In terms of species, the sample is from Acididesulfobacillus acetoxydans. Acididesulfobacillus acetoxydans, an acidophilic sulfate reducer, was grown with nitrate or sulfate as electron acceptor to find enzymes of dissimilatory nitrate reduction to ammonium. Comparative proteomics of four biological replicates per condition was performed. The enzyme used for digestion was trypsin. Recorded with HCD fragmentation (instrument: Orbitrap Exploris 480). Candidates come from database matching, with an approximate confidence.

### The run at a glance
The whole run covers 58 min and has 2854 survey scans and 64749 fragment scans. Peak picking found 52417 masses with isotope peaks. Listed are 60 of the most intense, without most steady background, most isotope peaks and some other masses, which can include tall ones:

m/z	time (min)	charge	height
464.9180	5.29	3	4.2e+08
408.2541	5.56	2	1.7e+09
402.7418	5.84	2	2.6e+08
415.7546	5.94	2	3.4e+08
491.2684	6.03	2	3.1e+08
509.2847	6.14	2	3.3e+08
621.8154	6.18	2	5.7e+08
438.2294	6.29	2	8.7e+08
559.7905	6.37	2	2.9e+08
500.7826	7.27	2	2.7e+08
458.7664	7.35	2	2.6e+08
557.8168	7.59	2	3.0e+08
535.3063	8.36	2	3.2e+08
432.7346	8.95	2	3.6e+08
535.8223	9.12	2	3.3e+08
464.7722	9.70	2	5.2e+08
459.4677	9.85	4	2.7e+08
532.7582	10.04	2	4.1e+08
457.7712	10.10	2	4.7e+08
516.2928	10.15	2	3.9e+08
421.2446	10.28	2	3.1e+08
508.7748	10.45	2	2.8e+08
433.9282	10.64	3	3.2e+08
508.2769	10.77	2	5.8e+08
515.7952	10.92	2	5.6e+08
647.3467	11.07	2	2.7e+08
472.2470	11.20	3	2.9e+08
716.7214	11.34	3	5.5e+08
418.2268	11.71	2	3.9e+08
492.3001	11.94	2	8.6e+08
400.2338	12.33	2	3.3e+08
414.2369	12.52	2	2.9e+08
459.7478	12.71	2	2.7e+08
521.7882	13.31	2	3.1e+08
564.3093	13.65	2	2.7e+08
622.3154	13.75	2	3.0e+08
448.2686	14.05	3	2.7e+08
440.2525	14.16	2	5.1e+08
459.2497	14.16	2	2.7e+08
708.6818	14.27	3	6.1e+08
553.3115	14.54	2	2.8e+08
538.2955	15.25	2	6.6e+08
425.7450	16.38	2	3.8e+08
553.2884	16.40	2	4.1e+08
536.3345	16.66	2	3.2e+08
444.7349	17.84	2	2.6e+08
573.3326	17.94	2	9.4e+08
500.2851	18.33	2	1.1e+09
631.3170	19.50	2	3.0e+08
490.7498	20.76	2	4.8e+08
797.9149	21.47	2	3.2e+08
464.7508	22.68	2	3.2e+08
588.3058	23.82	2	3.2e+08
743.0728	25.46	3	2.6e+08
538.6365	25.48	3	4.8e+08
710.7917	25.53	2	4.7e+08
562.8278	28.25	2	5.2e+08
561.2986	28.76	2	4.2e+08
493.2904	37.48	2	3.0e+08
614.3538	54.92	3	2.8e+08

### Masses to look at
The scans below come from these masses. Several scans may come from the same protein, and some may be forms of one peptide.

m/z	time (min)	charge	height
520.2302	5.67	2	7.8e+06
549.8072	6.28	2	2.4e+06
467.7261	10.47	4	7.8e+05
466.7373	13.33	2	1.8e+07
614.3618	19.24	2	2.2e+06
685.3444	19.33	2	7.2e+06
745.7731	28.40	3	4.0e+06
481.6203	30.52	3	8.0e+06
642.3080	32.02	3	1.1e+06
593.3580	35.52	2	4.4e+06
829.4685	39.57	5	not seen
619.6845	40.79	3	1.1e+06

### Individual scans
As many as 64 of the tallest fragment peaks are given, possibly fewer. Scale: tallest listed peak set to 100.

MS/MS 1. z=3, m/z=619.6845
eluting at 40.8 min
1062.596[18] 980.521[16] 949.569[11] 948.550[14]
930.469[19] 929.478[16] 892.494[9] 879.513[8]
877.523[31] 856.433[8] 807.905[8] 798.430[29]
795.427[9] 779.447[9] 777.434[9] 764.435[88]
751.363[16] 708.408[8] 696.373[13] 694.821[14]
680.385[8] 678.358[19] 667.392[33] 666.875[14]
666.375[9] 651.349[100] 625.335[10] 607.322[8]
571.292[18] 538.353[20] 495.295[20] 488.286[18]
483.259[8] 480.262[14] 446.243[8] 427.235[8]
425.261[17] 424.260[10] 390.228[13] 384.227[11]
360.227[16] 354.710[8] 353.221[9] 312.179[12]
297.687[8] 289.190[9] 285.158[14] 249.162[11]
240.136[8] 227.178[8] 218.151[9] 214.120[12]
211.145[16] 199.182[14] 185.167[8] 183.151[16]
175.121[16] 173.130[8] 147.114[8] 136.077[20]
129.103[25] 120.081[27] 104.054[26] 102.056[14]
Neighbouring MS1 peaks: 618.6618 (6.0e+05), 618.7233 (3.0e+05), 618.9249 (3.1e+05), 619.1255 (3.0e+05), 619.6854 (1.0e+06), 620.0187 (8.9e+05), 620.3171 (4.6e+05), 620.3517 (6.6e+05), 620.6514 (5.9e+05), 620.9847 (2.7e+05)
Peak assignments:
  147.114 y1+
  218.151 y2+
  289.190 y3+
  360.227 y4+
  488.286 y5+
  651.349 y6+
  764.435 y7+
  877.523 y8+
  948.550 y9+
  1062.596 y10+
  483.259 b6+
  625.335 b8+
  696.373 b9+
  980.521 b12+
  129.103 y1-H2O+
  607.322 b8-H2O+
  678.358 b9-H2O+
  777.434 b10-H2O+
  183.151 internal PL-CO
  199.182 internal LI-CO
  211.145 internal PL
  214.120 internal VN
  227.178 internal LI
  285.158 internal AVN
  353.221 internal PLAA
  424.260 internal PLAAA
  495.295 internal PLAAAA
  136.077 imm(Y)
Proposed peptide: GGSPLAAAAVNALIYQAAAK
Confidence in the match: 0.99
From: Cobyric acid synthase (cobQ, A0A8S0W8L8)
Probable second peptide in the scan: FPLLSDQEMMELLHR/3 at m/z 620.32, with y1+ 175.121, y2+ 312.179, y3+ 425.261, y4+ 538.353, y5+ 667.392, y6+ 798.430, y7+ 929.478, b8+ 930.469

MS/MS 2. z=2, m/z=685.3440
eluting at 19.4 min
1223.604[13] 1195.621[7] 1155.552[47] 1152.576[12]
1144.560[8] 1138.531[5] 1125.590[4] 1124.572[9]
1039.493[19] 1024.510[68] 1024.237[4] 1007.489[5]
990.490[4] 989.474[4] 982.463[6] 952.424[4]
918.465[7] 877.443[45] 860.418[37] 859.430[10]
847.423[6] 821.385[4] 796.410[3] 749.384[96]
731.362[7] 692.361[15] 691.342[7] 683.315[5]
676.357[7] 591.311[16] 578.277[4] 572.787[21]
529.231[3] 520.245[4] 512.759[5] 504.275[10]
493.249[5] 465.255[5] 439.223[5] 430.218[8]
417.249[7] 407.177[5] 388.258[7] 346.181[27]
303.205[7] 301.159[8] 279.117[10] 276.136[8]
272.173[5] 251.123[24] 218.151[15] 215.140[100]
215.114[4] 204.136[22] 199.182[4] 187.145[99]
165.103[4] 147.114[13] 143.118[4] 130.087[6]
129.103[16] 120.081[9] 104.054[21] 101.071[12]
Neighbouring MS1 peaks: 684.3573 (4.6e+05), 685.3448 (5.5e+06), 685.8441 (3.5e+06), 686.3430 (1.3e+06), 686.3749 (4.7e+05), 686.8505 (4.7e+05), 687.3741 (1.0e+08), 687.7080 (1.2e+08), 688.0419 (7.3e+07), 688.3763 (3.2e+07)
Peak assignments:
  147.114 y1+
  204.136 y2+
  303.205 y3+
  417.249 y4+
  504.275 y5+
  591.311 y6+
  692.361 y7+
  749.384 y8+
  877.443 y9+
  439.223 y9++
  1024.510 y10+
  512.759 y10++
  1155.552 y11+
  578.277 y11++
  215.140 b2+
  346.181 b3+
  493.249 b4+
  129.103 y1-H2O+
  130.087 y1-NH3+
  859.430 y9-H2O+
  860.418 y9-NH3+
  430.218 y9-H2O++
  1007.489 y10-NH3+
  1138.531 y11-NH3+
  187.145 a2+
  465.255 a4+
  251.123 internal MF-CO
  276.136 internal FQ
  279.117 internal MF
  407.177 internal MFQ
  101.071 imm(Q)
  104.054 imm(M)
  120.081 imm(F)
Proposed peptide: TLMFQGTSSNVGK
Confidence in the match: 0.99
From: Cobyric acid synthase (cobQ, A0A8S0W8L8)
Probable second peptide in the scan: FSRYELGEGLAK/2 at m/z 685.36, with y2+ 218.151, y4+ 388.258, b5+ 683.315, b8+ 982.463, b9+ 1039.493, b10+ 1152.576, b11+ 1223.604

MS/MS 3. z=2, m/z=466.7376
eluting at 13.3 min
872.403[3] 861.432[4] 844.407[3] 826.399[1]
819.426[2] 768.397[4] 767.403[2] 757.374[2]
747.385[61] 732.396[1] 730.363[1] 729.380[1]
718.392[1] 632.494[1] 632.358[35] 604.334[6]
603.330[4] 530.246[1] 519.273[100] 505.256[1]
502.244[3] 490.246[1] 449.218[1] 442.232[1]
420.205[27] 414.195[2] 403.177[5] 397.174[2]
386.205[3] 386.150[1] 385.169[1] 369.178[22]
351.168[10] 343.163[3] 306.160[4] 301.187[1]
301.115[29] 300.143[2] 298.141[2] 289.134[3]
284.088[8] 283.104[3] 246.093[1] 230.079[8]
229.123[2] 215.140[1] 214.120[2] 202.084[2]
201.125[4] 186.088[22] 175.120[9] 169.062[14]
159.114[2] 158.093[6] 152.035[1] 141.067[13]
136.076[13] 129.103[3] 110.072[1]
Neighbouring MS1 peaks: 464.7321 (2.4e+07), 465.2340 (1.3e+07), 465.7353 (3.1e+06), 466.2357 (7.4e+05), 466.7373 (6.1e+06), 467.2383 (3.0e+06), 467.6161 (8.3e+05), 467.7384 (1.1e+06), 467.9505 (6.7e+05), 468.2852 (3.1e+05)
Peak assignments:
  175.120 y1+
  306.160 y2+
  420.205 y3+
  519.273 y4+
  632.358 y5+
  747.385 y6+
  861.432 y7+
  186.088 b2+
  301.115 b3+
  289.134 y2-NH3+
  403.177 y3-NH3+
  502.244 y4-NH3+
  729.380 y6-H2O+
  730.363 y6-NH3+
  844.407 y7-NH3+
  169.062 b2-NH3+
  283.104 b3-H2O+
  284.088 b3-NH3+
  397.174 b4-NH3+
  158.093 a2+
  202.084 internal ND-CO
  214.120 internal VN
  230.079 internal ND
  246.093 internal NM
  343.163 internal NDI
  442.232 internal NDIV
Proposed peptide: ANDIVNMR
Confidence in the match: 0.99
From: Cobyric acid synthase (cobQ, A0A8S0W8L8)

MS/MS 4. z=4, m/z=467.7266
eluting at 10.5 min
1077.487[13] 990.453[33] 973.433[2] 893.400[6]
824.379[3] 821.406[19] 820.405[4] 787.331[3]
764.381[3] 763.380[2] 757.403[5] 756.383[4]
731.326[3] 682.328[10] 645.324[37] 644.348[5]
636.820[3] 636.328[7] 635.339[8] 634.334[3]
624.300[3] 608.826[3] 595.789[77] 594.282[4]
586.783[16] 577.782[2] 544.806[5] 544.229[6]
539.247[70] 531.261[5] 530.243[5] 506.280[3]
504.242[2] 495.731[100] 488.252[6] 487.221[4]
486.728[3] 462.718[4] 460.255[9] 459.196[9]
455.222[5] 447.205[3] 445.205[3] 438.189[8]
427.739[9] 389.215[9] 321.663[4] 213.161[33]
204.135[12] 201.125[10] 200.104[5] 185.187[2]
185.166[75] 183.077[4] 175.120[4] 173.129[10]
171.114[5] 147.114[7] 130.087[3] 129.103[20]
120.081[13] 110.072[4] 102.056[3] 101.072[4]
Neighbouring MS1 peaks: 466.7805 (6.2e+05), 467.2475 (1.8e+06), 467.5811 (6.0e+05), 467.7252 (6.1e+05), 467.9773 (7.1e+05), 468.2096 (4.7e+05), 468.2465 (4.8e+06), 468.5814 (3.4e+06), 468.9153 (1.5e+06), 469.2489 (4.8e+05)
Peak assignments:
  147.114 y1+
  624.300 y5+
  462.718 y7++
  682.328 y11++
  455.222 y11+++
  504.242 y12+++
  200.104 b2+
  129.103 y1-H2O+
  130.087 y1-NH3+
  183.077 b2-NH3+
  101.072 imm(Q)
  102.056 imm(E)
  110.072 imm(H)
  120.081 imm(F)
Proposed peptide: AQGTFPARDYHGEYQK
Confidence in the match: 0.90
From: Cobyric acid synthase (cobQ, A0A8S0W8L8)
Probable second peptide in the scan: IGEGAAM(ox)IR/2 at m/z 467.25, with b2+ 171.114, y1+ 175.120, y4+ 506.280, y6+ 634.334, y7+ 763.380, y8+ 820.405

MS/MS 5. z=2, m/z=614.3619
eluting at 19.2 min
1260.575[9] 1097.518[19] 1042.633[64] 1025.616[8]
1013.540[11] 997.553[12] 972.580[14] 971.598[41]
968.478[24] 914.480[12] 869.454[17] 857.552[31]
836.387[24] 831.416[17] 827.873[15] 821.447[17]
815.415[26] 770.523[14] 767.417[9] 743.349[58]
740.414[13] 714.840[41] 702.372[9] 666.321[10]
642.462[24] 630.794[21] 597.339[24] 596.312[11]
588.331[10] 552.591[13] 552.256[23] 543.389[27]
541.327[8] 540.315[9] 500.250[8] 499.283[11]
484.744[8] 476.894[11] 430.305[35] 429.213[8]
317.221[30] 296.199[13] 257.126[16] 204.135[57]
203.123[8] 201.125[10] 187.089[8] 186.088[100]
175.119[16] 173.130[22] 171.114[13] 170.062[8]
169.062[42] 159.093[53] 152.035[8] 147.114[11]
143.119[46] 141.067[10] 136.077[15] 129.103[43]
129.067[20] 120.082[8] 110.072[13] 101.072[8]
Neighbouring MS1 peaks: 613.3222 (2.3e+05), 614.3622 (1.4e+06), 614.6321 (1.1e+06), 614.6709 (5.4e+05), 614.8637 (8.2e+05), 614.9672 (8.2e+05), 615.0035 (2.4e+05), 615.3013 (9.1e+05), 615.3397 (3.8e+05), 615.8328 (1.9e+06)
Peak assignments:
  147.114 y1+
  204.135 y2+
  317.221 y3+
  430.305 y4+
  543.389 y5+
  642.462 y6+
  770.523 y7+
  857.552 y8+
  971.598 y9+
  1042.633 y10+
  186.088 b2+
  257.126 b3+
  129.103 y1-H2O+
  1025.616 y10-NH3+
  169.062 b2-NH3+
  429.213 internal NSQV
  101.072 imm(Q)
  187.089 b2+ iso1
Proposed peptide: GQANSQVILLGK
Confidence in the match: 0.99
From: Cobyric acid synthase (cobQ, A0A8S0W8L8)

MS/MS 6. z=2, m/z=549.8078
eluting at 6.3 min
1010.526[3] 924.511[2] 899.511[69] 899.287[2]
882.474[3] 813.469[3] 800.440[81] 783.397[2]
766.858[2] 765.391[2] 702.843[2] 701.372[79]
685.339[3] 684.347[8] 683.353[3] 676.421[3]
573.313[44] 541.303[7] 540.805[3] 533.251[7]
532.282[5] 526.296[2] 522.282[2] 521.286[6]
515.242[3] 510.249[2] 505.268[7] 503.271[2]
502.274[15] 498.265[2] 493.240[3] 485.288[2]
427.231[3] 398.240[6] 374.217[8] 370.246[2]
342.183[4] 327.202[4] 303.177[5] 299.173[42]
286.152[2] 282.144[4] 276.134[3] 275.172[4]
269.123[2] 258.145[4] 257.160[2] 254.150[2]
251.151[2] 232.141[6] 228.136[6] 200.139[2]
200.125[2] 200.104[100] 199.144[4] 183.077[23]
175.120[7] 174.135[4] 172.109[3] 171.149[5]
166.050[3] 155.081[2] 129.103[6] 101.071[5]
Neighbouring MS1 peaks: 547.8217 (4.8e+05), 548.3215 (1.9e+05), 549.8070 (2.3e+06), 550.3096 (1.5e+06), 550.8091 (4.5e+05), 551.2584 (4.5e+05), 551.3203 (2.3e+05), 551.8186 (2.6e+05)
Peak assignments:
  175.120 y1+
  232.141 y2+
  303.177 y3+
  374.217 y4+
  502.274 y5+
  573.313 y6+
  701.372 y7+
  800.440 y8+
  899.511 y9+
  200.104 b2+
  299.173 b3+
  398.240 b4+
  526.296 b5+
  286.152 y3-NH3+
  684.347 y7-NH3+
  183.077 b2-NH3+
  282.144 b3-NH3+
  172.109 a2+
  370.246 a4+
  540.805 precursor-H2O++
  171.149 internal VV-CO
  199.144 internal VV
  200.139 internal QV-CO
  228.136 internal QV
  327.202 internal QVV
  427.231 internal VQAQ
  101.071 imm(Q)
Proposed peptide: AQVVQAQAAGR
Confidence in the match: 0.99
From: Cobyric acid synthase (cobQ, A0A8S0W8L8)

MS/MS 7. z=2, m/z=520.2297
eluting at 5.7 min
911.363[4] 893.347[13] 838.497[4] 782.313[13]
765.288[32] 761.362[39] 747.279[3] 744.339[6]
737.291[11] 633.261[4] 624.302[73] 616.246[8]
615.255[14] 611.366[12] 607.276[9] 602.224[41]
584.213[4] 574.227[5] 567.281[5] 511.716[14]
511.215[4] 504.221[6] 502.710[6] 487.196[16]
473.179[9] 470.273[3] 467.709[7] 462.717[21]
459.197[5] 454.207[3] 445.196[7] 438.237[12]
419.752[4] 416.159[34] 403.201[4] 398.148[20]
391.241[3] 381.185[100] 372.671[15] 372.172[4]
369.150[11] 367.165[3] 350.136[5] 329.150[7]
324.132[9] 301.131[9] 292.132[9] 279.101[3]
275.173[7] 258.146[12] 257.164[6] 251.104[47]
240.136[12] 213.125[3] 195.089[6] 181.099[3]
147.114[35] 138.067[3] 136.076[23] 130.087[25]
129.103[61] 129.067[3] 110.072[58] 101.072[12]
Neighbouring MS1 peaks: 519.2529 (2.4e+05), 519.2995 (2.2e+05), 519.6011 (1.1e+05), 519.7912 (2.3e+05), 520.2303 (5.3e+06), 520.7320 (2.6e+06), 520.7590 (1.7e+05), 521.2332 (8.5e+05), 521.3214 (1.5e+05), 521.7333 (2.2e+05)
Against scan 4, this peptide measures about 828.43 Da lighter. The peaks in common include that scan's y1+, y5+ and y7++.
Peak assignments:
  147.114 y1+
  275.173 y2+
  438.237 y3+
  567.281 y4+
  624.302 y5+
  761.362 y6+
  381.185 y6++
  462.717 y7++
  279.101 b2+
  416.159 b3+
  473.179 b4+
  602.224 b5+
  765.288 b6+
  893.347 b7+
  129.103 y1-H2O+
  130.087 y1-NH3+
  257.164 y2-H2O+
  258.146 y2-NH3+
  607.276 y5-NH3+
  744.339 y6-NH3+
  372.671 y6-NH3++
  454.207 y7-NH3++
  398.148 b3-H2O+
  584.213 b5-H2O+
  747.279 b6-H2O+
  251.104 a2+
  574.227 a5+
  737.291 a6+
  511.716 precursor-NH3++
  195.089 internal HG
  292.132 internal YQ
  301.131 internal YH
  324.132 internal HGE
  350.136 internal GEY
  487.196 internal YHGE
  101.072 imm(Q)
  110.072 imm(H)
  136.076 imm(Y)
Proposed peptide: DYHGEYQK
Confidence in the match: 0.99
From: Cobyric acid synthase (cobQ, A0A8S0W8L8)

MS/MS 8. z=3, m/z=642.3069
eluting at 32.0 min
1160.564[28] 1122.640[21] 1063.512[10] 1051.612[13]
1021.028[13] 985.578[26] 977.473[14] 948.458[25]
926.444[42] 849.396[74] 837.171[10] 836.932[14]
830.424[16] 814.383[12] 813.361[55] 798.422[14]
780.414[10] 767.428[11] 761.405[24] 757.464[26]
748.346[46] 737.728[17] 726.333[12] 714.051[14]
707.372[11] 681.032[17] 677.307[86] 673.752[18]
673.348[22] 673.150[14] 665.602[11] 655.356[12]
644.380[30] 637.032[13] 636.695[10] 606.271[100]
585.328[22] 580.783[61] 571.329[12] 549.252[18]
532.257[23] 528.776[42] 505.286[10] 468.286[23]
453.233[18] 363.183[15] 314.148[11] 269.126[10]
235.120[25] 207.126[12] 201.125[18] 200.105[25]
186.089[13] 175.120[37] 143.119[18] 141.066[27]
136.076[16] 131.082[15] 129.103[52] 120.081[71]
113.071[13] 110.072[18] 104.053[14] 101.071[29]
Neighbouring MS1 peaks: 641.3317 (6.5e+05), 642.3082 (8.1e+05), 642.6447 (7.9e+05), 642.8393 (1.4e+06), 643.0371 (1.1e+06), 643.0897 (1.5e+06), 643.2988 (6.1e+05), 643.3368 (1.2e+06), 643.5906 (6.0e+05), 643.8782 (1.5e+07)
Peak assignments:
  175.120 y1+
  363.183 y3+
  549.252 y5+
  606.271 y6+
  677.307 y7+
  748.346 y8+
  849.396 y9+
  948.458 y10+
  200.105 b2+
  314.148 b3+
  726.333 b7-NH3+
  813.361 b8-NH3+
  186.089 internal AGG
  101.071 imm(Q)
  104.053 imm(M)
  120.081 imm(F)
Proposed peptide: AQNMALNSFVTAAGGEMGR
Confidence in the match: 0.99
From: Cobyric acid synthase (cobQ, A0A8S0W8L8)
Probable second peptide in the scan: AAIRNESAKDLLNLLER/3 at m/z 642.70, with y5+ 644.380, b6+ 655.356, y6+ 757.464, y8+ 985.578

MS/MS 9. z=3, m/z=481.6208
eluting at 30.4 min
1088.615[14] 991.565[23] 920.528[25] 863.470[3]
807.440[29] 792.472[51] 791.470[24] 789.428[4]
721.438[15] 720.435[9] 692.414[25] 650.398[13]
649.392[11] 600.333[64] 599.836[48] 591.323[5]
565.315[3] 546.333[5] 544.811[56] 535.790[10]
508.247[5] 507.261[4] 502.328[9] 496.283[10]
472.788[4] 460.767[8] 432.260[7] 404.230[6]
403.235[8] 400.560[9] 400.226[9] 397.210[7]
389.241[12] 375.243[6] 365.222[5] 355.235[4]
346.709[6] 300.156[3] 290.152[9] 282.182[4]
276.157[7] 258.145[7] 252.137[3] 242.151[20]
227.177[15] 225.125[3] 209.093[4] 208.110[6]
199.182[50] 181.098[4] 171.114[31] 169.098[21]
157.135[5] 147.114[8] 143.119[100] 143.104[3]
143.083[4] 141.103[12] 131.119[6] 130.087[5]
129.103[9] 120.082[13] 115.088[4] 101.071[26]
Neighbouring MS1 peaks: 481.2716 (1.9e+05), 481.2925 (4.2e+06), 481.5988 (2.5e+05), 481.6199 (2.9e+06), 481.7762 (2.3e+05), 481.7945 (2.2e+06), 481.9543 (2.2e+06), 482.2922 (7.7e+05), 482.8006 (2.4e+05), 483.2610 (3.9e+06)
Peak assignments:
  147.114 y1+
  276.157 y2+
  432.260 y3+
  692.414 y5+
  346.709 y5++
  807.440 y6+
  920.528 y7+
  460.767 y7++
  991.565 y8+
  496.283 y8++
  1088.615 y9+
  544.811 y9++
  227.177 b2+
  355.235 b3+
  129.103 y1-H2O+
  130.087 y1-NH3+
  258.145 y2-H2O+
  789.428 y6-H2O+
  599.836 y10-H2O++
  600.333 y10-NH3++
  199.182 a2+
  141.103 internal PA-CO
  169.098 internal PA
  282.182 internal PAL
  300.156 internal ALD
  397.210 internal PALD
  101.071 imm(Q)
  120.082 imm(F)
Proposed peptide: LLQPALDFLREK
Confidence in the match: 0.99
From: Cobyric acid synthase (cobQ, A0A8S0W8L8)
Probable second peptide in the scan: GIAAFILEK/2 at m/z 481.29, with b2+ 171.114, b3+ 242.151, y3+ 389.241, y4+ 502.328, y5+ 649.392, y6+ 720.435, y7+ 791.470

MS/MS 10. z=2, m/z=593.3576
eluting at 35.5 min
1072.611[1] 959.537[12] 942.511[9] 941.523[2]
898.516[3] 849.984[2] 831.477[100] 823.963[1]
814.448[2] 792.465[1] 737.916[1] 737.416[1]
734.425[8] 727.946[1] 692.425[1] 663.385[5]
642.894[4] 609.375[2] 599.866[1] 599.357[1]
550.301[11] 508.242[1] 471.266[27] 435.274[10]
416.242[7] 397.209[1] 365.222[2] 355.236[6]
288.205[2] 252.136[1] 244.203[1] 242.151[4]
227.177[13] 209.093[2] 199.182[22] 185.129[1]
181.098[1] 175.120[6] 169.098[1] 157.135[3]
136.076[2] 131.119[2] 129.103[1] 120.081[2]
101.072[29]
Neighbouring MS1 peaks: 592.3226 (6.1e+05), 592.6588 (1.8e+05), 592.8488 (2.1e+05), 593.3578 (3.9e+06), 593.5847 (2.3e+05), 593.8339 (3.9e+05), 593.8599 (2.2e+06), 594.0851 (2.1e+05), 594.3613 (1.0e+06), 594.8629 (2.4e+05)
Against scan 9, this peptide measures about 257.14 Da lighter. Recurring here: that scan's b2+ and b3+. Moved by the same mass: scan 9's y3+ to 175.120 (y1+ here), y5+ to 435.274 (y3+ here), y6+ to 550.301 (y4+ here), y7+ to 663.385 (y5+ here), y8+ to 734.425 (y6+ here).
Peak assignments:
  175.120 y1+
  288.205 y2+
  435.274 y3+
  550.301 y4+
  663.385 y5+
  734.425 y6+
  831.477 y7+
  416.242 y7++
  959.537 y8+
  227.177 b2+
  355.236 b3+
  898.516 b8+
  814.448 y7-NH3+
  941.523 y8-H2O+
  942.511 y8-NH3+
  471.266 y8-H2O++
  199.182 a2+
  157.135 internal AL-CO
  169.098 internal PA
  185.129 internal AL
  242.151 internal LQ
  397.209 internal PALD
  101.072 imm(Q)
  120.081 imm(F)
Proposed peptide: LLQPALDFLR
Confidence in the match: 0.99
From: Cobyric acid synthase (cobQ, A0A8S0W8L8)

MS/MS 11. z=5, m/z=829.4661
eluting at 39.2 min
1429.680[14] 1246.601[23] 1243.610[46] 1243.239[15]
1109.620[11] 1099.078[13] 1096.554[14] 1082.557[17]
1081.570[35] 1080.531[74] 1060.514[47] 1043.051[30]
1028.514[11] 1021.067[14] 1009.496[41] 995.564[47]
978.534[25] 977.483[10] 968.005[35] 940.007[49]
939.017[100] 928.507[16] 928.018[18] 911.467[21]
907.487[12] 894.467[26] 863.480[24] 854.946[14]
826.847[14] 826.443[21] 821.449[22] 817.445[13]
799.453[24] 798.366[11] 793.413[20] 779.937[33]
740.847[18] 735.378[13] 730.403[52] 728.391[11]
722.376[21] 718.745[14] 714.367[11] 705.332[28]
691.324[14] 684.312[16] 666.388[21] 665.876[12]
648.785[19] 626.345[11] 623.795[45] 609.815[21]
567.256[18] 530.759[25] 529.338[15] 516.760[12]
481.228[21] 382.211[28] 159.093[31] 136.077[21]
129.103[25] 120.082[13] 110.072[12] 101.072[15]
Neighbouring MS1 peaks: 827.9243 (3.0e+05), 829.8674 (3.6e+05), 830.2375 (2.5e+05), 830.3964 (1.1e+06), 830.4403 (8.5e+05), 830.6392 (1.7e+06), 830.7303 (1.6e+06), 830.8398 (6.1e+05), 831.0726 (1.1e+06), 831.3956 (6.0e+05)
Peak assignments:
  1081.570 y9+
  939.017 y16++
  626.345 y16+++
  995.564 y17++
  1109.620 y30+++
  665.876 b12++
  730.403 b13++
  779.937 b14++
  907.487 b17++
  1021.067 b19++
  718.745 b20+++
  799.453 b7-H2O+
  821.449 b15-H2O++
  382.211 internal PGLN
  101.072 imm(Q)
  110.072 imm(H)
Proposed peptide: VVRDPLHLESALEVTPGLNILPLETEILPEKHTVQSR
Confidence in the match: 0.90
From: Cobyric acid synthase (cobQ, A0A8S0W8L8)
Probable second peptide in the scan: IPENPHDSAVWYADTAAEFEVK/3 at m/z 830.40, with y6+ 722.376, y7+ 793.413, y8+ 894.467, y9+ 1009.496, b10+ 1060.514, y10+ 1080.531, y12+ 1429.680

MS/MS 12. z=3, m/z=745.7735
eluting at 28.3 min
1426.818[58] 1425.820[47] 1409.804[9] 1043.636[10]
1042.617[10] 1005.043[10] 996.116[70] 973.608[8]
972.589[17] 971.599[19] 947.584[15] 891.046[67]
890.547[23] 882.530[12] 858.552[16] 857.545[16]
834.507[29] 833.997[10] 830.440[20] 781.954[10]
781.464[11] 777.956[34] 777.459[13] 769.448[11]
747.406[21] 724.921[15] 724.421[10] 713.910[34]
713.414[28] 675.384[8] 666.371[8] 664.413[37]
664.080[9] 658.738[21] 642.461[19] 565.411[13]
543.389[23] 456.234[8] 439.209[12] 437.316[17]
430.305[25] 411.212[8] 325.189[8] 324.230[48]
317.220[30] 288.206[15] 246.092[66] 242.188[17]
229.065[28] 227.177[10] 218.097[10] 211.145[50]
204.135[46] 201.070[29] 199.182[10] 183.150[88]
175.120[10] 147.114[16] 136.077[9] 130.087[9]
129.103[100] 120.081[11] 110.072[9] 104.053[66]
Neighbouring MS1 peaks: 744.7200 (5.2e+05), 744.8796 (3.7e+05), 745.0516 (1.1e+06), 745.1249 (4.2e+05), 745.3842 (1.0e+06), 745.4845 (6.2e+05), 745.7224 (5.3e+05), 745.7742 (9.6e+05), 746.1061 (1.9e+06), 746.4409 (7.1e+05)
Relative to scan 5, the neutral mass is about 1007.59 Da heavier. Shared peaks include that scan's y2+, y3+, y4+, y5+, y6+, y8+, y9+ and y10+.
Peak assignments:
  147.114 y1+
  204.135 y2+
  317.220 y3+
  430.305 y4+
  543.389 y5+
  642.461 y6+
  857.545 y8+
  971.599 y9+
  1042.617 y10+
  1425.820 y14+
  713.414 y14++
  777.459 y15++
  833.997 y16++
  890.547 y17++
  664.080 y19+++
  246.092 b2+
  456.234 b4+
  129.103 y1-H2O+
  130.087 y1-NH3+
  1043.636 y20-H2O++
  229.065 b2-NH3+
  439.209 b4-NH3+
  218.097 a2+
  324.230 internal PIL
  325.189 internal NPI
  437.316 internal PILL
  565.411 internal PILLK
  104.053 imm(M)
  713.910 y14++ iso1
  858.552 y8+ iso1
  1426.818 y14+ iso1
Proposed peptide: MNPILLKPTGQANSQVILLGK
Confidence in the match: 0.99
From: Cobyric acid synthase (cobQ, A0A8S0W8L8)

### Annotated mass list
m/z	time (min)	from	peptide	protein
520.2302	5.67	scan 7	DYHGEYQK	cobQ
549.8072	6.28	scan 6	AQVVQAQAAGR	cobQ
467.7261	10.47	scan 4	AQGTFPARDYHGEYQK	cobQ
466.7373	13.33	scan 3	ANDIVNMR	cobQ
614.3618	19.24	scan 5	GQANSQVILLGK	cobQ
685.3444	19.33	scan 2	TLMFQGTSSNVGK	cobQ
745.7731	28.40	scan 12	MNPILLKPTGQANSQVILLGK	cobQ
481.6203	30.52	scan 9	LLQPALDFLREK	cobQ
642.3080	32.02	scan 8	AQNMALNSFVTAAGGEMGR	cobQ
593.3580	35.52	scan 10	LLQPALDFLR	cobQ
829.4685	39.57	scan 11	VVRDPLHLESALEVTPGLNILPLETEILPEKHTVQSR	cobQ
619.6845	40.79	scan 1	GGSPLAAAAVNALIYQAAAK	cobQ

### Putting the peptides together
- Scans 1, 2, 3, 4, 5, 6, 7, 8, 9, 10, 11 and 12: 12 peptides of Cobyric acid synthase (cobQ, A0A8S0W8L8). These scans cover residues 190-209, 216-228, 251-280, 286-322, 357-364, 417-428 and 571-607 of its 731 residues.